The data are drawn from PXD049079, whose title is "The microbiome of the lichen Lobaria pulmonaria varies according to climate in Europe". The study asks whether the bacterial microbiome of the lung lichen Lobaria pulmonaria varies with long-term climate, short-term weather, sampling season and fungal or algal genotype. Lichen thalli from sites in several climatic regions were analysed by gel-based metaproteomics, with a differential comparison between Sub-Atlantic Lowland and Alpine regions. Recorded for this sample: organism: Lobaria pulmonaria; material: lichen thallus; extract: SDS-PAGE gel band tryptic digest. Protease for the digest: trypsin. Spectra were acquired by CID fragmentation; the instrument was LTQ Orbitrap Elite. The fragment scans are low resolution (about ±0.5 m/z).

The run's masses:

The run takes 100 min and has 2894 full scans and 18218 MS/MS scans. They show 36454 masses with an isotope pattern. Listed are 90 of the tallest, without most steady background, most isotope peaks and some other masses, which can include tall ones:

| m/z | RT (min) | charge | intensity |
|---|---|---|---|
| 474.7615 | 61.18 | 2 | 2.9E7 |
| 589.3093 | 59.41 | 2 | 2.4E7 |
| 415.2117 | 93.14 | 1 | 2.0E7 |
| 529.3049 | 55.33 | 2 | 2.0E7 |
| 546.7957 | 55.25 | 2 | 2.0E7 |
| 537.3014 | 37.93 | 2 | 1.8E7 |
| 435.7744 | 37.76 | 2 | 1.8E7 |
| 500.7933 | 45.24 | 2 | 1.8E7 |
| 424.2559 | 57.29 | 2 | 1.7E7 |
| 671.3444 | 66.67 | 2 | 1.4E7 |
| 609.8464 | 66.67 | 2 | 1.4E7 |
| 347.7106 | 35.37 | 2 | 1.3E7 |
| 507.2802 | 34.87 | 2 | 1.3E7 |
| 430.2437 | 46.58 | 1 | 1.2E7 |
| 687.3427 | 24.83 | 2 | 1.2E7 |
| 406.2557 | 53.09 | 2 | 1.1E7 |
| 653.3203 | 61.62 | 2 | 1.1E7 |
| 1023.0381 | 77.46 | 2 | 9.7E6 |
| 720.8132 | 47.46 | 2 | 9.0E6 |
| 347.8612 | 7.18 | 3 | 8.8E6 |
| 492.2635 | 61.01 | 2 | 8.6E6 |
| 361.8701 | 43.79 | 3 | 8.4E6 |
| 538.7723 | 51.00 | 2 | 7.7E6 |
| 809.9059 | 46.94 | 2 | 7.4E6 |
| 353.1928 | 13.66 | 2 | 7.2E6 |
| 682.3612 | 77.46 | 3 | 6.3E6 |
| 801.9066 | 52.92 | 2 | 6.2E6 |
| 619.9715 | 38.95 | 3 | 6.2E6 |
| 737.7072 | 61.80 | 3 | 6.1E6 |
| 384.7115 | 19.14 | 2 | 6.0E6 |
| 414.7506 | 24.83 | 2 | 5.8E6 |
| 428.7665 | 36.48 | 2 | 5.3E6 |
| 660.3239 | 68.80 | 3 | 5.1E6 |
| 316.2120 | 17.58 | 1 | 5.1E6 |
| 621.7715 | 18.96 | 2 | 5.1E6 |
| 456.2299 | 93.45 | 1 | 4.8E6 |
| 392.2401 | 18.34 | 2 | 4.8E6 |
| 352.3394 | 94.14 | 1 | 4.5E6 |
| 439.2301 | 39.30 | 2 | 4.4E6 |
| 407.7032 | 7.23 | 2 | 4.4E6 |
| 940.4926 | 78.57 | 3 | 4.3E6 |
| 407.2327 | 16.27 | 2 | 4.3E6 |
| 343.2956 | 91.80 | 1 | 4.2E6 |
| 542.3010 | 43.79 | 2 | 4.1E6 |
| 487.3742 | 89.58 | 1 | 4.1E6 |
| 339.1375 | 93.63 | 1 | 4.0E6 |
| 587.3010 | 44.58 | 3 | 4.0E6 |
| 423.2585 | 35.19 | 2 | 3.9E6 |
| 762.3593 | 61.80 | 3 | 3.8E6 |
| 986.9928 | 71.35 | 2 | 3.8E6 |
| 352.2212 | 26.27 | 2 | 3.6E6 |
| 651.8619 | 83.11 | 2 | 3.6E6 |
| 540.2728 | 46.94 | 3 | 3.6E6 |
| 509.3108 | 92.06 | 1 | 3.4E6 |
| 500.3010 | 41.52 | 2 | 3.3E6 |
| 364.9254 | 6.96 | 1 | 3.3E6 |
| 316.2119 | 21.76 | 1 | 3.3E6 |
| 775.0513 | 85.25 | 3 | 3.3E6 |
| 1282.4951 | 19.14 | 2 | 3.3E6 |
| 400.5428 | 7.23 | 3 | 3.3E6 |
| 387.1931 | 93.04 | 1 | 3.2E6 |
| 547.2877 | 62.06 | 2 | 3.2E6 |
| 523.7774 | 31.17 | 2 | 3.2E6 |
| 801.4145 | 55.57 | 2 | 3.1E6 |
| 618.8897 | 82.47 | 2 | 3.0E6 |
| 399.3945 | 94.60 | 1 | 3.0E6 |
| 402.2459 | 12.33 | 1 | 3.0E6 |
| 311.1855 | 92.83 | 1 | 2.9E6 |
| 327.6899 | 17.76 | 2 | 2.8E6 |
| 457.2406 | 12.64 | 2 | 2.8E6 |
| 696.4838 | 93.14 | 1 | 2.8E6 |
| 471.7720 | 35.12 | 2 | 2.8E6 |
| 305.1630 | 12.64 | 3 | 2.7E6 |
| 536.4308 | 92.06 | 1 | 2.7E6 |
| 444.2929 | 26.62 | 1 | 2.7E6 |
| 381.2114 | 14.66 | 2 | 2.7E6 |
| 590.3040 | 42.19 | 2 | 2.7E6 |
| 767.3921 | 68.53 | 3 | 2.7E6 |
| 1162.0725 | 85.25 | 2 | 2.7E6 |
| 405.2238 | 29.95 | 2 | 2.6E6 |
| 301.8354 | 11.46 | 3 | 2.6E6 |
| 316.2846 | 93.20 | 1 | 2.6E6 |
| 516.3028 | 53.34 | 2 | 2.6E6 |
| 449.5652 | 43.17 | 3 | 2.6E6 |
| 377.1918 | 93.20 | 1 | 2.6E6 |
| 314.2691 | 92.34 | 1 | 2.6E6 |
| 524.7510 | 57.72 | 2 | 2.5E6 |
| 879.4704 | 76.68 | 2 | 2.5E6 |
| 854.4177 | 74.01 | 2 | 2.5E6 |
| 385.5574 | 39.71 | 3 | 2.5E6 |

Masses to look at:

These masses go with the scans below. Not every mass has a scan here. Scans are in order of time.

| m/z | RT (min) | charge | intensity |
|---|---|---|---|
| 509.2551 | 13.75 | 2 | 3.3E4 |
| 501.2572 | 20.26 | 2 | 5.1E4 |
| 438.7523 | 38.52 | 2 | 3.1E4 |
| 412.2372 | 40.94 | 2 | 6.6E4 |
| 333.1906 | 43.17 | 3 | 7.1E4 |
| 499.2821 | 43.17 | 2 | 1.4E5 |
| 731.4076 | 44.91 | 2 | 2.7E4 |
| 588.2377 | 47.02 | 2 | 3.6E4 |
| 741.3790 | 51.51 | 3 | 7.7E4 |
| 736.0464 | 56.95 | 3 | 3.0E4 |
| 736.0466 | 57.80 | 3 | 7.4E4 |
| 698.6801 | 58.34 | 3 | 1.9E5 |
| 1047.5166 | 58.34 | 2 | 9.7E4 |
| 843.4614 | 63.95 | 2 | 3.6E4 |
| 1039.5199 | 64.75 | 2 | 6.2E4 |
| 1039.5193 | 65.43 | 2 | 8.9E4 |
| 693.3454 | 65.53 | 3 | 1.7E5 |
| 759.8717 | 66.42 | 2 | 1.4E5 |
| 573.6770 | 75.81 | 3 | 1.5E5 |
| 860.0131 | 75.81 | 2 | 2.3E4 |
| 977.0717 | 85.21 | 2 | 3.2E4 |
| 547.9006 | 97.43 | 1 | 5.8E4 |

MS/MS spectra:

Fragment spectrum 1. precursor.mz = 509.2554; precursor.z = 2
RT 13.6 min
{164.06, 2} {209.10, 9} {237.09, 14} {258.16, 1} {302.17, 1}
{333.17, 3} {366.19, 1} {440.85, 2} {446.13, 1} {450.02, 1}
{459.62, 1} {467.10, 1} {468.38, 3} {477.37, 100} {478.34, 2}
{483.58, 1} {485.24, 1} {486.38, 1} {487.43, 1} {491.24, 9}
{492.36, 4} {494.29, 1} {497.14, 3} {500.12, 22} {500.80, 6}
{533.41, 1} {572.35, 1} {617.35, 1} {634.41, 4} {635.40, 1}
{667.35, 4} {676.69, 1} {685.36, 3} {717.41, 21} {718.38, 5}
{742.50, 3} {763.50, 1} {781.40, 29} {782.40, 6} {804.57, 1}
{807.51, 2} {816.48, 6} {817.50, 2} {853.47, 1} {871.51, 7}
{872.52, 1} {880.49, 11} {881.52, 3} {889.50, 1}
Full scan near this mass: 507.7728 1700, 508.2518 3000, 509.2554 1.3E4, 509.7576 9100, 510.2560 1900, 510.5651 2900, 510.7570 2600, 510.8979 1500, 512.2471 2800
Proposed peptide: HVM(ox)TSIGEK
How sure: confident
Close rivals: none
Labelled peaks:
- 209.10: a2+
- 237.09: b2+
- 333.17: y3+
- 440.85: y8++
- 500.12: precursor-H2O++
- 634.41: y6+
- 635.40: y6+ 13C
- 667.35: b6-H2O+
- 685.36: b6+
- 742.50: b7+
- 781.40: y7+
- 782.40: y7+ 13C
- 871.51: b8+
- 872.52: b8+ 13C
- 880.49: y8+
- 881.52: y8+ 13C

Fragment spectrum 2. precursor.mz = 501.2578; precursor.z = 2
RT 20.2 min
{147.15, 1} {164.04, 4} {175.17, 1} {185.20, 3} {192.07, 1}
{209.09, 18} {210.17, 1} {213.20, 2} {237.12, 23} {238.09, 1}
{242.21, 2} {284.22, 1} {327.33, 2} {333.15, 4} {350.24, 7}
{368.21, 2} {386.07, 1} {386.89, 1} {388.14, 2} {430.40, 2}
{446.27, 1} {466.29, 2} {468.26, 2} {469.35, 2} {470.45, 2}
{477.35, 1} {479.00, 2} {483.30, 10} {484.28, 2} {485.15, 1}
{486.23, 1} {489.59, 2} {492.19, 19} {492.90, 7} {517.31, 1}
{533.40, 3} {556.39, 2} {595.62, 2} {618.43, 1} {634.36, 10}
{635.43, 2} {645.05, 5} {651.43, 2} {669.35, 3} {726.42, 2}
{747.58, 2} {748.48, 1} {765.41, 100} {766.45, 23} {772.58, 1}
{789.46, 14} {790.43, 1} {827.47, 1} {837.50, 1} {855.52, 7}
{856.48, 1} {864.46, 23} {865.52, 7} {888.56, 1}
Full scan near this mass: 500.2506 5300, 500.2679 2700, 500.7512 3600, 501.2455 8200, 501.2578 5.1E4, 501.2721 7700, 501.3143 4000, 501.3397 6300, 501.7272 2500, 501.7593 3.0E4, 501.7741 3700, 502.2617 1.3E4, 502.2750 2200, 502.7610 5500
Compared with scan 1, this peptide measures about 16.00 Da lighter. Recurring here: scan 1's b2+, y3+ and y6+. Shifted by that mass: that scan's b6+ to 669.35, b7+ to 726.42, b8+ to 855.52, y7+ to 765.41, y8+ to 864.46.
Proposed peptide: HVMTSIGEK
How sure: confident
Close rivals: none
Labelled peaks:
- 209.09: a2+
- 237.12: b2+
- 333.15: y3+
- 350.24: b3-H2O+
- 492.19: precursor-H2O++
- 533.40: y5+
- 634.36: y6+
- 635.43: y6+ 13C
- 651.43: b6-H2O+
- 669.35: b6+
- 726.42: b7+
- 765.41: y7+
- 766.45: y7+ 13C
- 855.52: b8+
- 856.48: b8+ 13C
- 864.46: y8+
- 865.52: y8+ 13C

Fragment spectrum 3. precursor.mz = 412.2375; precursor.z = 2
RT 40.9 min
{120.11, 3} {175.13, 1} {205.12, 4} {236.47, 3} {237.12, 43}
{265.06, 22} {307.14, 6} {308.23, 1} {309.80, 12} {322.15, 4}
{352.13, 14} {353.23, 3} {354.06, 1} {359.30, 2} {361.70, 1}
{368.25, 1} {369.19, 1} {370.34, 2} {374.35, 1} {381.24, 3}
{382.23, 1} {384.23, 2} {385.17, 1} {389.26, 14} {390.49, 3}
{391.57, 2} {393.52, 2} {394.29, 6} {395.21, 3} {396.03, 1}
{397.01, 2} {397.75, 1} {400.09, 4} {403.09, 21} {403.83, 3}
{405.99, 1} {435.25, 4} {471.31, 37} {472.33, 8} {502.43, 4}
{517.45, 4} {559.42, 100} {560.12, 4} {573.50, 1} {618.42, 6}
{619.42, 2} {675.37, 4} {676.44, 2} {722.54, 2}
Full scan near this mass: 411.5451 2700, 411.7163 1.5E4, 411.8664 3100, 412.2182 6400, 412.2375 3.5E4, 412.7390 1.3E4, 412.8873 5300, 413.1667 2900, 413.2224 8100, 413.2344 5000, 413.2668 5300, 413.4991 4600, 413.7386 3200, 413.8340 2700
Proposed peptide: TYGITLR
How sure: fairly confident
Close rivals: none
Labelled peaks:
- 237.12: a2+
- 265.06: b2+
- 322.15: b3+
- 389.26: y3+
- 403.09: precursor-H2O++
- 435.25: b4+
- 502.43: y4+
- 559.42: y5+

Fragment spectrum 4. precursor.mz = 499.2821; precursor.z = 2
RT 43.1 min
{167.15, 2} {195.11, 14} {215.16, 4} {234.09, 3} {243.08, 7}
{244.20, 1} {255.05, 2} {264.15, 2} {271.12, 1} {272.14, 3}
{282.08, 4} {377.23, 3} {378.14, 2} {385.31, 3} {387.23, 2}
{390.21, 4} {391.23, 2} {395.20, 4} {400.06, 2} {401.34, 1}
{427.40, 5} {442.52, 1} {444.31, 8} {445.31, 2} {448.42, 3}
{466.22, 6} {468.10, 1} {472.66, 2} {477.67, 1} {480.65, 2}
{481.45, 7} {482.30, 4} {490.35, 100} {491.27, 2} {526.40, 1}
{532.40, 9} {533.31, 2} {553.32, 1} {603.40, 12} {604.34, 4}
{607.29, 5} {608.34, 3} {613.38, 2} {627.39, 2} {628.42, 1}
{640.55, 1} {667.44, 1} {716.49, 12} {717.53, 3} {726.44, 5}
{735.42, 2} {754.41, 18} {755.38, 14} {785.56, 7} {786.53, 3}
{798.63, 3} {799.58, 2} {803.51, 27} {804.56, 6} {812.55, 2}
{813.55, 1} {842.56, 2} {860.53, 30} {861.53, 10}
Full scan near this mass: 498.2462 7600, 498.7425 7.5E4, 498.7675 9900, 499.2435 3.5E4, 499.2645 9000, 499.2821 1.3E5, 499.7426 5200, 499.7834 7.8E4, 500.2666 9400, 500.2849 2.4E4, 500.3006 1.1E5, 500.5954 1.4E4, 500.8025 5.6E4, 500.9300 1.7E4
Proposed peptide: HGSLAFLPR
How sure: confident
Close rivals: none
Labelled peaks:
- 195.11: b2+
- 272.14: y2+
- 282.08: b3+
- 377.23: b4-H2O+
- 385.31: y3+
- 395.20: b4+
- 466.22: b5+
- 490.35: precursor-H2O++
- 532.40: y4+
- 533.31: y4+ 13C
- 603.40: y5+
- 604.34: y5+ 13C
- 716.49: y6+
- 717.53: y6+ 13C
- 726.44: b7+
- 785.56: y7-H2O+
- 803.51: y7+
- 804.56: y7+ 13C
- 842.56: y8-H2O+
- 860.53: y8+
- 861.53: y8+ 13C

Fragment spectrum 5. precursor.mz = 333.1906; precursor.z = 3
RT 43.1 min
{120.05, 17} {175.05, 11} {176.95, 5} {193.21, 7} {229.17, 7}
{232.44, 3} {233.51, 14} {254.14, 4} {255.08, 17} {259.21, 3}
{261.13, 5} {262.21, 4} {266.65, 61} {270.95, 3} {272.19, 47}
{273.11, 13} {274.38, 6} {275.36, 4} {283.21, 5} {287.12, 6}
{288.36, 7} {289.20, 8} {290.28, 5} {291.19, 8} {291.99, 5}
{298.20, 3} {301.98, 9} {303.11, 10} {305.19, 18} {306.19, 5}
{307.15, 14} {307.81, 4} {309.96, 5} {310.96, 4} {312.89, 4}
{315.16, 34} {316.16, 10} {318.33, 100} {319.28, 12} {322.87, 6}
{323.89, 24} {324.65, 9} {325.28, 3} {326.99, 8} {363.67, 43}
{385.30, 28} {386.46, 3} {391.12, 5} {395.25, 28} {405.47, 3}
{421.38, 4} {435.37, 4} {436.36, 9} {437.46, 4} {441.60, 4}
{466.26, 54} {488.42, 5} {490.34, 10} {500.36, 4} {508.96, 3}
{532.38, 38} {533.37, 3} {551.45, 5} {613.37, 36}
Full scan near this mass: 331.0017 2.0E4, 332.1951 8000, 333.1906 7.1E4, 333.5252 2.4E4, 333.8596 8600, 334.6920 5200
Same neutral mass as scan 4, in a different charge state and at about the same time. Recurring here: that scan's b4+, b5+, y2+, y3+ and y4+.
Proposed peptide: HGSLAFLPR
How sure: confident
Close rivals: none
Labelled peaks:
- 120.05: F immonium
- 175.05: y1+
- 266.65: y4++
- 272.19: y2+
- 307.15: b6++
- 363.67: b7++
- 385.30: y3+
- 386.46: y3+ 13C
- 395.25: b4+
- 466.26: b5+
- 532.38: y4+
- 533.37: y4+ 13C
- 613.37: b6+

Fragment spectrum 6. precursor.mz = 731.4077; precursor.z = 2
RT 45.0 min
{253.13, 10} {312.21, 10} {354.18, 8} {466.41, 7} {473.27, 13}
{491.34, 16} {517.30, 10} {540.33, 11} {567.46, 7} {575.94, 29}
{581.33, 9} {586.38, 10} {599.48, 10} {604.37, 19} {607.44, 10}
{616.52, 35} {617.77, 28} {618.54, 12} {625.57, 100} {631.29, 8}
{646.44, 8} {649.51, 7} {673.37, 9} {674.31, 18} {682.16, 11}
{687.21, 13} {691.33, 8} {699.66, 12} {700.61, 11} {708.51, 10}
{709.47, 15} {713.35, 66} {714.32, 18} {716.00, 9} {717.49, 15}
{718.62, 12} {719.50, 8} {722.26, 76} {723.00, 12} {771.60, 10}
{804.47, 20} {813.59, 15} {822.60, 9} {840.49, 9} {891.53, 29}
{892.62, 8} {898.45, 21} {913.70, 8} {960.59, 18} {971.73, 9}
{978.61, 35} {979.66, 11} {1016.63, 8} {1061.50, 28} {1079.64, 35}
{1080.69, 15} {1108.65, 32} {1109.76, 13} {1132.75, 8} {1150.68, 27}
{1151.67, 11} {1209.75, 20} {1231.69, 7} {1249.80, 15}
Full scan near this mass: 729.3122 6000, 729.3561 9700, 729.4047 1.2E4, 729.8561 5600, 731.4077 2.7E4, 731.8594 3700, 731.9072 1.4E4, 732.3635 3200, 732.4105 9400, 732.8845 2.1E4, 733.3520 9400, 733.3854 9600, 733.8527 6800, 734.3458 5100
Proposed peptide: VIVATSSSLIHTPH
How sure: tentative
Close rivals: VLVATSSSLLHTPH (tentative)
The sequence fits with Ile and with Leu.
Labelled peaks for the leading candidate:
- 253.13: y2+
- 312.21: b3+
- 354.18: y3+
- 466.41: b5-H2O+
- 473.27: y4-H2O+
- 491.34: y4+
- 540.33: y10++
- 575.94: y11++
- 586.38: y5-H2O+
- 604.37: y5+
- 616.52: y12-H2O++
- 625.57: y12++
- 682.16: y13++
- 717.49: y6+
- 722.26: precursor-H2O++
- 804.47: y7+
- 840.49: b9-H2O+
- 891.53: y8+
- 892.62: y8+ 13C
- 960.59: y9-H2O+
- 971.73: b10+
- 978.61: y9+
- 979.66: y9+ 13C
- 1079.64: y10+
- 1080.69: y10+ 13C
- 1108.65: b11+
- 1109.76: b11+ 13C
- 1132.75: y11-H2O+
- 1150.68: y11+
- 1151.67: y11+ 13C
- 1209.75: b12+
- 1231.69: y12-H2O+
- 1249.80: y12+

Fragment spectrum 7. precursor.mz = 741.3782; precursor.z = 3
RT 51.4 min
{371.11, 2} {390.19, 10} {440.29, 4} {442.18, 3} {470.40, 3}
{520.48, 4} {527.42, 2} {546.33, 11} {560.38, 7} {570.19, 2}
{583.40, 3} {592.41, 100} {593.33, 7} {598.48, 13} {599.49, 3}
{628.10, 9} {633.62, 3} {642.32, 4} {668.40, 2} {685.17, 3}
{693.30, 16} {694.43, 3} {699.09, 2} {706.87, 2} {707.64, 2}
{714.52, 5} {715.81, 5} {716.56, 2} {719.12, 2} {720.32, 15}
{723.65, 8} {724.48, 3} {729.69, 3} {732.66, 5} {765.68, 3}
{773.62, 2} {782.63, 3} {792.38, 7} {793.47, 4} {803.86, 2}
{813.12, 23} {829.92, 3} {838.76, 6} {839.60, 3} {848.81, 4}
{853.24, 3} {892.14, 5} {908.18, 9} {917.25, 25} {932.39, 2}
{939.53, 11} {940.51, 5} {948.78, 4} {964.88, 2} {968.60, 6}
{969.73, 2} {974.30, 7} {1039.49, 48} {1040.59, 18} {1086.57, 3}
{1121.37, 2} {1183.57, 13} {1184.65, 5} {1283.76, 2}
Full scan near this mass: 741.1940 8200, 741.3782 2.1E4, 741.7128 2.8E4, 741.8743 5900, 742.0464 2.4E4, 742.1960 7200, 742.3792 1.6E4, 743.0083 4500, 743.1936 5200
Proposed peptide: KVVISAPSADAPM(ox)FVM(ox)GVNEK
How sure: confident
Close rivals: none
Labelled peaks:
- 390.19: y3+
- 440.29: b4+
- 520.48: b11++
- 527.42: b5+
- 546.33: y5+
- 592.41: y10++
- 598.48: b6+
- 599.49: b6+ 13C
- 628.10: y11++
- 642.32: b13++
- 693.30: y6+
- 694.43: y6+ 13C
- 782.63: b8+
- 792.38: y7+
- 793.47: y7+ 13C
- 813.12: y15++
- 892.14: y17++
- 908.18: b18-H2O++
- 917.25: b18++
- 939.53: y8+
- 940.51: y8+ 13C
- 968.60: b10+
- 969.73: b10+ 13C
- 1039.49: b11+
- 1040.59: b11+ 13C
- 1086.57: y9+
- 1183.57: y10+
- 1184.65: y10+ 13C
- 1283.76: b13+

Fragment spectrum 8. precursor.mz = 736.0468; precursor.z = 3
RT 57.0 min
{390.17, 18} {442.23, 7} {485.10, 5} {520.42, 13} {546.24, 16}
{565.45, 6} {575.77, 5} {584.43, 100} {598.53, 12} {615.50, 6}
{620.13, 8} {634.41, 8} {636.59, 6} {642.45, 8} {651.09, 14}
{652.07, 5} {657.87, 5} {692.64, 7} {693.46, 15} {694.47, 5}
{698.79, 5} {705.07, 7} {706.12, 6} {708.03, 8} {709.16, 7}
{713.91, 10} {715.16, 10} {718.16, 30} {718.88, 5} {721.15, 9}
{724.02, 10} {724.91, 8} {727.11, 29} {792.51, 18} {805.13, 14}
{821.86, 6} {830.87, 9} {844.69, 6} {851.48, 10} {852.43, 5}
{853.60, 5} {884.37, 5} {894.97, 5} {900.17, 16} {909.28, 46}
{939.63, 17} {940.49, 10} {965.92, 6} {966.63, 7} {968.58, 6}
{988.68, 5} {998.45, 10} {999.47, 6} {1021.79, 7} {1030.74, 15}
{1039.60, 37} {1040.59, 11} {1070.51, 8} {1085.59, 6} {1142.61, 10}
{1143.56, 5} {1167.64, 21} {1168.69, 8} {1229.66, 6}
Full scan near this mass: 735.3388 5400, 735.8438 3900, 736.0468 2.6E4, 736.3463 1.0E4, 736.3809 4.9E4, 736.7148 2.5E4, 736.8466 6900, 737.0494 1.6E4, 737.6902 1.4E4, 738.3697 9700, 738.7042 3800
Against scan 7, the neutral mass is about 15.99 Da lighter. The peaks in common include scan 7's b6+, b10+, b11++, y3+, y5+, y6+, y7+ and y8+. Shifted by that mass, divided by the ion's charge: that scan's b13++ to 634.41, b18++ to 909.28, y9+ to 1070.51, y10+ to 1167.64, y10++ to 584.43.
Proposed peptide: KVVISAPSADAPMFVM(ox)GVNEK
How sure: confident
Close rivals: none
Labelled peaks:
- 390.17: y3+
- 485.10: b10++
- 520.42: b11++
- 546.24: y5+
- 584.43: y10++
- 598.53: b6+
- 620.13: y11++
- 634.41: b13++
- 693.46: y6+
- 694.47: y6+ 13C
- 708.03: b14++
- 792.51: y7+
- 805.13: y15++
- 830.87: b16++
- 853.60: b9+
- 900.17: b18-H2O++
- 909.28: b18++
- 939.63: y8+
- 968.58: b10+
- 1030.74: b20++ or y20-H2O++
- 1039.60: y20++ or b11+
- 1070.51: y9+
- 1167.64: y10+
- 1168.69: y10+ 13C

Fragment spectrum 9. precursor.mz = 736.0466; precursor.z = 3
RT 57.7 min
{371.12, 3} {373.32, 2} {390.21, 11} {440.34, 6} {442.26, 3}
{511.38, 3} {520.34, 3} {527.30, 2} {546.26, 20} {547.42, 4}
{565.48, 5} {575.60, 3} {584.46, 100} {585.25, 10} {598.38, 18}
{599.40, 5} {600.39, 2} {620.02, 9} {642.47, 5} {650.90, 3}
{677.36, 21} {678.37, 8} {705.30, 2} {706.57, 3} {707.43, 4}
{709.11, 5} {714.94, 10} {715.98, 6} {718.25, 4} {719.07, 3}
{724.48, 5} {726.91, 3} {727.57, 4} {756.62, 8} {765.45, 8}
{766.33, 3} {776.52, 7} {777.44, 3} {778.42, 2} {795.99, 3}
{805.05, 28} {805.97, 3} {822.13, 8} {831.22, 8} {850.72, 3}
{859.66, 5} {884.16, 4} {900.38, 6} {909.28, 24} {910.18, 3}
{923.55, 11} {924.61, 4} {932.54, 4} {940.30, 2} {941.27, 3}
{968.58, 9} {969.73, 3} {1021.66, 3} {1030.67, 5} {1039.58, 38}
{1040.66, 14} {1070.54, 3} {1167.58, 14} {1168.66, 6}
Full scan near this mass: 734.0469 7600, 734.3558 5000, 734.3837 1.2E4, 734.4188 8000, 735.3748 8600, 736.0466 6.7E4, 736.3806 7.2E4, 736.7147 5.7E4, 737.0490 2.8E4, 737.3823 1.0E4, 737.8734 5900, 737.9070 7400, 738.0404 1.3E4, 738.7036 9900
The same precursor as scan 8. A modification may sit on another residue here, which would move the fragments between the two sites. Shared peaks include that scan's b18++, y3+, y5+, y9+, y10+, y10++, y11++ and y15++.
Proposed peptide: KVVISAPSADAPM(ox)FVMGVNEK
How sure: confident
Close rivals: none
Labelled peaks:
- 390.21: y3+
- 440.34: b4+
- 520.34: b11++
- 527.30: b5+
- 546.26: y5+
- 547.42: y5+ 13C
- 584.46: y10++
- 598.38: b6+
- 599.40: b6+ 13C
- 620.02: y11++
- 642.47: b13++
- 677.36: y6+
- 678.37: y6+ 13C
- 756.62: y14++ or b15-H2O++
- 776.52: y7+
- 777.44: y7+ 13C
- 805.05: y15++
- 831.22: b16++
- 909.28: b18++
- 923.55: y8+
- 924.61: y8+ 13C
- 968.58: b10+
- 969.73: b10+ 13C
- 1039.58: b11+ or y20++
- 1070.54: y9+
- 1167.58: y10+
- 1168.66: y10+ 13C

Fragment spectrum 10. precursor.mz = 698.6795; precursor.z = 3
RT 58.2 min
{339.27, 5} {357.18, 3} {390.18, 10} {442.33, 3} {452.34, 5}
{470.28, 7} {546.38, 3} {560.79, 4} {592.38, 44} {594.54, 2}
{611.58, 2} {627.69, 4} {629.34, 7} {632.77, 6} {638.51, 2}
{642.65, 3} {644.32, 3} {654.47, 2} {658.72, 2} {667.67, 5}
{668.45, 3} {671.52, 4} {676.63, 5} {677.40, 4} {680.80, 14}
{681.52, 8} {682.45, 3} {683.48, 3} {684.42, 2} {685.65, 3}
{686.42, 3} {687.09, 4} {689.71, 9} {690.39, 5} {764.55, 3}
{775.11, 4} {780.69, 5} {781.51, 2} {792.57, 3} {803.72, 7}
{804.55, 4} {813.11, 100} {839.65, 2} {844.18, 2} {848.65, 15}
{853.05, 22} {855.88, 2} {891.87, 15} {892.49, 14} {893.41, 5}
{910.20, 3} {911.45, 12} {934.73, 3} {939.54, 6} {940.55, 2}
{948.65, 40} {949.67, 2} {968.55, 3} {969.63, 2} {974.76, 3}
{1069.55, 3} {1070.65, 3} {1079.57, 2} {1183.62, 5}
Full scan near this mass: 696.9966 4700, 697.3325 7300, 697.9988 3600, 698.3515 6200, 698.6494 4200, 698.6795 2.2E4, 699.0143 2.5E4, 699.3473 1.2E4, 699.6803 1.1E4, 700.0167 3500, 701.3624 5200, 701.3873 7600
Relative to scan 9, the neutral mass is about 112.10 Da lighter. Recurring here: scan 9's y3+ and y5+. Shifted by that mass, divided by the ion's charge: that scan's b18++ to 853.05 (b17++ here).
Proposed peptide: VVISAPSADAPM(ox)FVM(ox)GVNEK
How sure: confident
Close rivals: none
Labelled peaks:
- 390.18: y3+
- 470.28: b5+
- 546.38: y5+
- 592.38: y10++
- 654.47: b7+
- 813.11: y15++
- 848.65: y16++
- 853.05: b17++
- 891.87: y17++
- 911.45: b10+
- 948.65: y18++
- 1183.62: y10+

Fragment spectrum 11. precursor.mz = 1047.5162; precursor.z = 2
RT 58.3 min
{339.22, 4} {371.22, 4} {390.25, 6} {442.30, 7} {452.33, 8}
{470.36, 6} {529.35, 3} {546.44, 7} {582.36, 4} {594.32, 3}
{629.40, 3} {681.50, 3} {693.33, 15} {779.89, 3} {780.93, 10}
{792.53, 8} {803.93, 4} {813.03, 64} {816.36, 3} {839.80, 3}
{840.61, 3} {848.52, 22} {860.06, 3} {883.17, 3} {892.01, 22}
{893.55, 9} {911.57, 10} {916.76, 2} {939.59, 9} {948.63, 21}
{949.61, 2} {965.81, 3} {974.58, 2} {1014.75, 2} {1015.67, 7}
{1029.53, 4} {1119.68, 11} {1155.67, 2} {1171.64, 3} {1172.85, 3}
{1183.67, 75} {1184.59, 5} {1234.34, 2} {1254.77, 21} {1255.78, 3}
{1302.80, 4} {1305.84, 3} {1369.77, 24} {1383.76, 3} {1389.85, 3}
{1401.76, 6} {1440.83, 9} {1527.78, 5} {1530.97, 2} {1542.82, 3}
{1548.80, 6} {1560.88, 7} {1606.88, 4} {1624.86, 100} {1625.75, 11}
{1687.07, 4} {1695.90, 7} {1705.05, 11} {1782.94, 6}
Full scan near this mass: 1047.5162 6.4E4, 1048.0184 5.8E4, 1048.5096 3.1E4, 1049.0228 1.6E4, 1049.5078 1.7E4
Same neutral mass as scan 10, in a different charge state and at about the same time. Shared peaks include scan 10's b10+, y3+, y5+, y10+, y15++, y16++, y17++ and y18++.
Proposed peptide: VVISAPSADAPM(ox)FVM(ox)GVNEK
How sure: confident
Close rivals: none
Labelled peaks:
- 390.25: y3+
- 452.33: b5-H2O+
- 470.36: b5+
- 529.35: y5-NH3+
- 546.44: y5+
- 693.33: y6+
- 792.53: y7+
- 813.03: y15++
- 840.61: b9+
- 848.52: y16++
- 892.01: y17++
- 893.55: b10-H2O+
- 911.57: b10+
- 939.59: y8+
- 948.63: y18++
- 1155.67: b12+
- 1183.67: y10+
- 1184.59: y10+ 13C
- 1254.77: y11+
- 1255.78: y11+ 13C
- 1302.80: b13+
- 1369.77: y12+
- 1383.76: b14-H2O+
- 1401.76: b14+
- 1440.83: y13+
- 1527.78: y14+
- 1530.97: b15-H2O+
- 1548.80: b15+
- 1606.88: y15-H2O+
- 1624.86: y15+
- 1625.75: y15+ 13C
- 1687.07: b17-H2O+
- 1695.90: y16+
- 1705.05: b17+
- 1782.94: y17+

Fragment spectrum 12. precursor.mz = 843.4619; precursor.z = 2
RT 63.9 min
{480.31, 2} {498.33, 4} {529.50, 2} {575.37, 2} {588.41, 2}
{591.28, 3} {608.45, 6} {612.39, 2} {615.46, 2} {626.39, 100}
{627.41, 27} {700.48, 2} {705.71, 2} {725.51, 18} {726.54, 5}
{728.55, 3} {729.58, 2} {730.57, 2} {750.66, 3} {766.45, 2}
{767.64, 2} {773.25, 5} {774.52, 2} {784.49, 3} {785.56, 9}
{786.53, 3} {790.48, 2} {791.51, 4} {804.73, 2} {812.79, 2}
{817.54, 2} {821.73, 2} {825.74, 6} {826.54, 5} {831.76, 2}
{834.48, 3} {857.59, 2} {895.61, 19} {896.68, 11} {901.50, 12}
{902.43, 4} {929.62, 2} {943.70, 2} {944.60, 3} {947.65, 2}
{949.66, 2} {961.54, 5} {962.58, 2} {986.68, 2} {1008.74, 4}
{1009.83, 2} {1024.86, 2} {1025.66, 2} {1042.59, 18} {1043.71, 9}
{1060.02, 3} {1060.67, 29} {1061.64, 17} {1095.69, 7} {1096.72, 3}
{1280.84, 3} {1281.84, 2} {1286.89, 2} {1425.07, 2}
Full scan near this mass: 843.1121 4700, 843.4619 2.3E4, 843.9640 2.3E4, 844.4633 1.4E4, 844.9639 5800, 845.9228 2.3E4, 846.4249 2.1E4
Proposed peptide: YIEGQSIGIIPPGVDK
How sure: fairly confident
Close rivals: none
Labelled peaks:
- 498.33: y5-NH3+
- 591.28: b5+
- 612.39: y6+
- 725.51: y7+
- 726.54: y7+ 13C
- 774.52: b7-NH3+
- 791.51: b7+
- 834.48: precursor-H2O++
- 895.61: y9+
- 896.68: y9+ 13C
- 943.70: b9-H2O+
- 944.60: b9-NH3+
- 961.54: b9+
- 962.58: b9+ 13C
- 1008.74: y10+
- 1009.83: y10+ 13C
- 1095.69: y11+
- 1096.72: y11+ 13C
- 1280.84: y13+
- 1281.84: y13+ 13C

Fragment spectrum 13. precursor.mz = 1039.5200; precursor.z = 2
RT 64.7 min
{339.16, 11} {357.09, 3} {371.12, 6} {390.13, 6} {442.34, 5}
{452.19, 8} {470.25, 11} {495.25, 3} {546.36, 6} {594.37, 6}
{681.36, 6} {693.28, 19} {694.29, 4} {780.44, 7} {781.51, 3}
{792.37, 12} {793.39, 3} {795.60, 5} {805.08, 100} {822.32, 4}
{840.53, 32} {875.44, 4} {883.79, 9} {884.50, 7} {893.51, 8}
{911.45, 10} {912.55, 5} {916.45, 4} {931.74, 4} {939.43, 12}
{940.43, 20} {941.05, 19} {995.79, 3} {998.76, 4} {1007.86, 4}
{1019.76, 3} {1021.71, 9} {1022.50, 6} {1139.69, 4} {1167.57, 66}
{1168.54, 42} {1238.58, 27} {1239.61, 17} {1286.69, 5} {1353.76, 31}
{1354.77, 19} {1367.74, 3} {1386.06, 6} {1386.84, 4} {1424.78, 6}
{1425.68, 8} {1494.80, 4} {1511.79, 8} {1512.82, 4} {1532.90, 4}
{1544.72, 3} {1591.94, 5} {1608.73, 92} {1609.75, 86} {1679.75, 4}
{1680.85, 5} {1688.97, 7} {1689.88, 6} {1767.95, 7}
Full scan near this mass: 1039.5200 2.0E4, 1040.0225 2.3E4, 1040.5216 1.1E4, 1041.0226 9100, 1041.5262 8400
Relative to scan 10, this peptide measures about 15.99 Da lighter. Recurring here: that scan's b5+, b10+, y3+ and y5+. Shifted by that mass, divided by the ion's charge: scan 10's y10+ to 1167.57, y15++ to 805.08, y17++ to 883.79, y18++ to 940.43.
Proposed peptide: VVISAPSADAPMFVM(ox)GVNEK
How sure: confident
Close rivals: none
Labelled peaks:
- 390.13: y3+
- 442.34: a5+
- 452.19: b5-H2O+
- 470.25: b5+
- 546.36: y5+
- 693.28: y6+
- 694.29: y6+ 13C
- 792.37: y7+
- 793.39: y7+ 13C
- 805.08: y15++
- 822.32: b9-H2O+
- 840.53: b9+ or y16++
- 883.79: y17++
- 893.51: b10-H2O+
- 911.45: b10+
- 912.55: b10+ 13C
- 939.43: y8+
- 940.43: y18++
- 1139.69: b12+
- 1167.57: y10+
- 1168.54: y10+ 13C
- 1238.58: y11+
- 1239.61: y11+ 13C
- 1286.69: b13+
- 1353.76: y12+
- 1354.77: y12+ 13C
- 1367.74: b14-H2O+
- 1424.78: y13+
- 1511.79: y14+
- 1512.82: y14+ 13C
- 1608.73: y15+
- 1609.75: y15+ 13C
- 1679.75: y16+
- 1680.85: y16+ 13C
- 1688.97: b17+
- 1689.88: b17+ 13C

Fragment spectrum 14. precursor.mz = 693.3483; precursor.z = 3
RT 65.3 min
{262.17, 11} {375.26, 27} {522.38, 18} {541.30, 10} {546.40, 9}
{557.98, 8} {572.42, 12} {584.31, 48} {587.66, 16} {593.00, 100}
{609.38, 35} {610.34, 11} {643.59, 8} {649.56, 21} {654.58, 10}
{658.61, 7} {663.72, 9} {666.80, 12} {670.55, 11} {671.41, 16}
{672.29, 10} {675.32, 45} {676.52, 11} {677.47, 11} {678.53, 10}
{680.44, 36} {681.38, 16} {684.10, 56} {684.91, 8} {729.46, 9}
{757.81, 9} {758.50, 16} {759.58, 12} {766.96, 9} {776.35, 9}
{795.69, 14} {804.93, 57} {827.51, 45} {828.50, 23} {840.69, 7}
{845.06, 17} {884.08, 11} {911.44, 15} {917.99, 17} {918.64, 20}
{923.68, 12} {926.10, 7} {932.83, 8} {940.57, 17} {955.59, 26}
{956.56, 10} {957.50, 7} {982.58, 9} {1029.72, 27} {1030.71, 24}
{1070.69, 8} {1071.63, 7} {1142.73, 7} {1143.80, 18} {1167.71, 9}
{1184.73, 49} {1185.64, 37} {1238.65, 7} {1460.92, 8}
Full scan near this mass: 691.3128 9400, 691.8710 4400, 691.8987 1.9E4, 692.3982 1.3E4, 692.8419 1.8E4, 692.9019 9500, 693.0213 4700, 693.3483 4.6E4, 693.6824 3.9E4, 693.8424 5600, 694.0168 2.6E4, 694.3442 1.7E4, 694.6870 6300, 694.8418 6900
Same neutral mass as scan 13, at another charge. A modification may sit on another residue here, which would move the fragments between the two sites. Recurring here: that scan's b10+, y5+, y10+, y11+, y15++, y17++ and y18++.
Proposed peptide: VVISAPSADAPM(ox)FVMGVNEK
How sure: fairly confident
Close rivals: VVISAPSADAPMFVM(ox)GVNEK (doubtful)
The site of the modification is ambiguous.
Labelled peaks for the leading candidate:
- 546.40: y5+
- 584.31: y10++
- 654.58: b7+
- 766.96: b15++
- 776.35: y7+
- 795.69: b16++
- 804.93: y15++
- 845.06: b17++
- 884.08: y17++
- 911.44: b10+
- 923.68: y8+
- 940.57: y18++
- 1070.69: y9+
- 1167.71: y10+
- 1238.65: y11+

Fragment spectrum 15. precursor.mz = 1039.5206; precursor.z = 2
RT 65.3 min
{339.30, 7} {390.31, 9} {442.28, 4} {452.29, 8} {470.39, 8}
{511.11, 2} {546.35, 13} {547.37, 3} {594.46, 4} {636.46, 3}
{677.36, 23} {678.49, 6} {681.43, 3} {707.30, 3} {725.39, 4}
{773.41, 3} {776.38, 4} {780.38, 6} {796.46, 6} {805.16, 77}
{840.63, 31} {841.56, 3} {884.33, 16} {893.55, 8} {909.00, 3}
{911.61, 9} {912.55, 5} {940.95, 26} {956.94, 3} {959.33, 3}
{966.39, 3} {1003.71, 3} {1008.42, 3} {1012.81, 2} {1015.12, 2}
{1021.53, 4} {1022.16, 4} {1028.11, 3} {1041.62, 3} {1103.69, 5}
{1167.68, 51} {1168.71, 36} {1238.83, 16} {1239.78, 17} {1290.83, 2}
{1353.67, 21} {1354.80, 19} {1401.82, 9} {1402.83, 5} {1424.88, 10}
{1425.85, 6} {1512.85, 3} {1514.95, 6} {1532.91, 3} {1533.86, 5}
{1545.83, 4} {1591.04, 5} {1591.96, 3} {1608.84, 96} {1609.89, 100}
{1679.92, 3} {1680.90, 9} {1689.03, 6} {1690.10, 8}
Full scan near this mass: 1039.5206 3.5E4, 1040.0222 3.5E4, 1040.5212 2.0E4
Same precursor as scan 13. A modification may sit on another residue here, which would move the fragments between the two sites. Shared peaks include that scan's y5+, y10+, y11+, y12+, y13+, y15+, y15++ and y16+.
Proposed peptide: VVISAPSADAPM(ox)FVMGVNEK
How sure: confident
Close rivals: none
Labelled peaks:
- 390.31: y3+
- 452.29: b5-H2O+
- 470.39: b5+
- 546.35: y5+
- 547.37: y5+ 13C
- 636.46: b7-H2O+
- 677.36: y6+
- 678.49: y6+ 13C
- 725.39: b8+
- 776.38: y7+
- 805.16: y15++
- 840.63: b9+ or y16++
- 884.33: y17++
- 893.55: b10-H2O+
- 911.61: b10+
- 912.55: b10+ 13C
- 940.95: y18++
- 1167.68: y10+
- 1168.71: y10+ 13C
- 1238.83: y11+
- 1353.67: y12+
- 1354.80: y12+ 13C
- 1401.82: b14+
- 1402.83: b14+ 13C
- 1424.88: y13+
- 1425.85: y13+ 13C
- 1514.95: b15-H2O+
- 1532.91: b15+
- 1608.84: y15+
- 1609.89: y15+ 13C
- 1679.92: y16+
- 1689.03: b17+

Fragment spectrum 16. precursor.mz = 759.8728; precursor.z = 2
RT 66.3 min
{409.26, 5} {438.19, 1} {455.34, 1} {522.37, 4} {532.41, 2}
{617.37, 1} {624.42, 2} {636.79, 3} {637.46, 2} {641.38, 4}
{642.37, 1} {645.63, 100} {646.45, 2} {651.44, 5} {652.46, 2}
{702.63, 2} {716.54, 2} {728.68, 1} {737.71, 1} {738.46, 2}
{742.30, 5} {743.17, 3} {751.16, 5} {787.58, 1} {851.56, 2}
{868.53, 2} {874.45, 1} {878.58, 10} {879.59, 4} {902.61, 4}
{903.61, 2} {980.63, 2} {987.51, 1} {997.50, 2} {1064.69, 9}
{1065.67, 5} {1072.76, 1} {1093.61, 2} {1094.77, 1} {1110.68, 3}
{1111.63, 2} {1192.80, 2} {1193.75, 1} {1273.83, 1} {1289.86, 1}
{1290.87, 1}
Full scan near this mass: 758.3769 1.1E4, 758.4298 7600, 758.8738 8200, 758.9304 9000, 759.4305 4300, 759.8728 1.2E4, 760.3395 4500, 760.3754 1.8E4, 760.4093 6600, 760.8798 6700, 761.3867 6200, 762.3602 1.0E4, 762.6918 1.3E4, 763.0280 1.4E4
Proposed peptide: GMEEGIDAALTAAAAK
How sure: tentative
Close rivals: none
Labelled peaks:
- 645.63: y7+
- 646.45: y7+ 13C
- 716.54: y8+
- 751.16: precursor-H2O++
- 902.61: y10+
- 903.61: y10+ 13C

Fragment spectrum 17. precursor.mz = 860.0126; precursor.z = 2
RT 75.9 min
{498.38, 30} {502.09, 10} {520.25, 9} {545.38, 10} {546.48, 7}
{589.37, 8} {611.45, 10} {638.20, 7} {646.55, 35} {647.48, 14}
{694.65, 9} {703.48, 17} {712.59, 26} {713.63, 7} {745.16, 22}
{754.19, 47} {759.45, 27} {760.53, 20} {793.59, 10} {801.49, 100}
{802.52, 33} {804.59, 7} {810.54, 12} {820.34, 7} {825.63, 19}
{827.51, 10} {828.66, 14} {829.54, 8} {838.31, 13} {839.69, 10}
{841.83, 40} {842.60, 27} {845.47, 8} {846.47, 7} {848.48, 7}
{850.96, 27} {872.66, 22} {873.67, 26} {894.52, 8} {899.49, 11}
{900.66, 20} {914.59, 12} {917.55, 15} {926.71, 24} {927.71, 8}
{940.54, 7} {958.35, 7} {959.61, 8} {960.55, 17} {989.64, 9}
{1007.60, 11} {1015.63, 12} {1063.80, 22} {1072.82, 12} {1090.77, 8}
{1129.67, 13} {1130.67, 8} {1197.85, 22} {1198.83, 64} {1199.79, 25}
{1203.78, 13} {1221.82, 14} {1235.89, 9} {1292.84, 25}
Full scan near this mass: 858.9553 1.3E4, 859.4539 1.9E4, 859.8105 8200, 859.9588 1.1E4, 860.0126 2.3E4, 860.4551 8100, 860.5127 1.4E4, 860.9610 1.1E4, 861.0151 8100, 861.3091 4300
Proposed peptide: VITLGGDHTITLPLLR
How sure: confident
Close rivals: none
Labelled peaks:
- 498.38: y4+
- 611.45: y5+
- 694.65: y6-H2O+ or y13-H2O++
- 703.48: y13++
- 712.59: y6+
- 713.63: y6+ 13C
- 754.19: y14++
- 793.59: b8+
- 810.54: y15++
- 825.63: y7+
- 850.96: precursor-H2O++
- 894.52: b9+
- 926.71: y8+
- 927.71: y8+ 13C
- 989.64: b10-H2O+
- 1007.60: b10+
- 1063.80: y9+
- 1090.77: b11-H2O+
- 1203.78: b12-H2O+
- 1221.82: b12+
- 1235.89: y11+
- 1292.84: y12+

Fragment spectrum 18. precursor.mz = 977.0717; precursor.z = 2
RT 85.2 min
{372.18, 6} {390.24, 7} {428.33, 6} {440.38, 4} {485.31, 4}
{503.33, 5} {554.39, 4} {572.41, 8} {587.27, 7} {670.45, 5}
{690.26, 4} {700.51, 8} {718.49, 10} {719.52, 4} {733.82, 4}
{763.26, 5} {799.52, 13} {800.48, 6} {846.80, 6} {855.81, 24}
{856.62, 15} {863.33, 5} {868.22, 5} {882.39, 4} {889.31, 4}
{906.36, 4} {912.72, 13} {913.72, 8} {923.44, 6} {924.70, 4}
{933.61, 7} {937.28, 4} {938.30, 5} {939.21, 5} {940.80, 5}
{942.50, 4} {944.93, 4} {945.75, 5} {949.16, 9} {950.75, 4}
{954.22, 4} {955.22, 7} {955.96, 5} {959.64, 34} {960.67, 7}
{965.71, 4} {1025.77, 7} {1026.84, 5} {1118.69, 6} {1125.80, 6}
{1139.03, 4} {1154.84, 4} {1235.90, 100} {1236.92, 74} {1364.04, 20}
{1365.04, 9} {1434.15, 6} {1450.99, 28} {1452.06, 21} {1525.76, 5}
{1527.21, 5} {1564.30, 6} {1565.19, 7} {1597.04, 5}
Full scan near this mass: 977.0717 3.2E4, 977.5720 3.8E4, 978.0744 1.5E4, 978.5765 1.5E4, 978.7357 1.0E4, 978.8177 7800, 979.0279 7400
Proposed peptide: EIFISQPILLELEAPIK
How sure: tentative
Close rivals: EIFISQPILLELEAPLK (doubtful)
The sequence fits with Ile and with Leu.
Labelled peaks for the leading candidate:
- 390.24: b3+
- 428.33: y4+
- 485.31: b4-H2O+
- 503.33: b4+
- 572.41: b5-H2O+
- 670.45: y6+
- 700.51: b6-H2O+
- 718.49: b6+
- 719.52: b6+ 13C
- 799.52: y7+
- 800.48: y7+ 13C
- 912.72: y8+ or y16++
- 1025.77: y9+
- 1026.84: y9+ 13C
- 1154.84: b10+
- 1235.90: y11+
- 1236.92: y11+ 13C
- 1364.04: y12+
- 1365.04: y12+ 13C
- 1450.99: y13+
- 1452.06: y13+ 13C
- 1597.04: b14+

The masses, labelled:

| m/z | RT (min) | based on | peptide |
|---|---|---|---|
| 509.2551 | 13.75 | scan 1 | HVM(ox)TSIGEK |
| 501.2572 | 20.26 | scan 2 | HVMTSIGEK |
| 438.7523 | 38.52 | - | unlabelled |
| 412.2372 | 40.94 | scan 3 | TYGITLR |
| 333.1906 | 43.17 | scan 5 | HGSLAFLPR |
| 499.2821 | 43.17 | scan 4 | HGSLAFLPR |
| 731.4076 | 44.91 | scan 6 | VIVATSSSLIHTPH (I or L uncertain) |
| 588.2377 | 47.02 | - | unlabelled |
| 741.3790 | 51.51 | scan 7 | KVVISAPSADAPM(ox)FVM(ox)GVNEK |
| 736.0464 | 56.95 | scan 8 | KVVISAPSADAPMFVM(ox)GVNEK |
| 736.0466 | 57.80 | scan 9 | KVVISAPSADAPM(ox)FVMGVNEK |
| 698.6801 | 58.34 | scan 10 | VVISAPSADAPM(ox)FVM(ox)GVNEK |
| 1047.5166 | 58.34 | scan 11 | VVISAPSADAPM(ox)FVM(ox)GVNEK |
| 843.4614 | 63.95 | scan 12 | YIEGQSIGIIPPGVDK |
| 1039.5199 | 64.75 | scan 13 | VVISAPSADAPMFVM(ox)GVNEK |
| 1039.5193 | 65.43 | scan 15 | VVISAPSADAPM(ox)FVMGVNEK |
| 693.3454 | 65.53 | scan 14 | VVISAPSADAPM(ox)FVMGVNEK (site uncertain) |
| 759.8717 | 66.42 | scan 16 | GMEEGIDAALTAAAAK (uncertain) |
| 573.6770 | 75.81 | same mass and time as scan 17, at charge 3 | VITLGGDHTITLPLLR |
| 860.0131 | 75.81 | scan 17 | VITLGGDHTITLPLLR |
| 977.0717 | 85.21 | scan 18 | EIFISQPILLELEAPIK (I or L uncertain) |
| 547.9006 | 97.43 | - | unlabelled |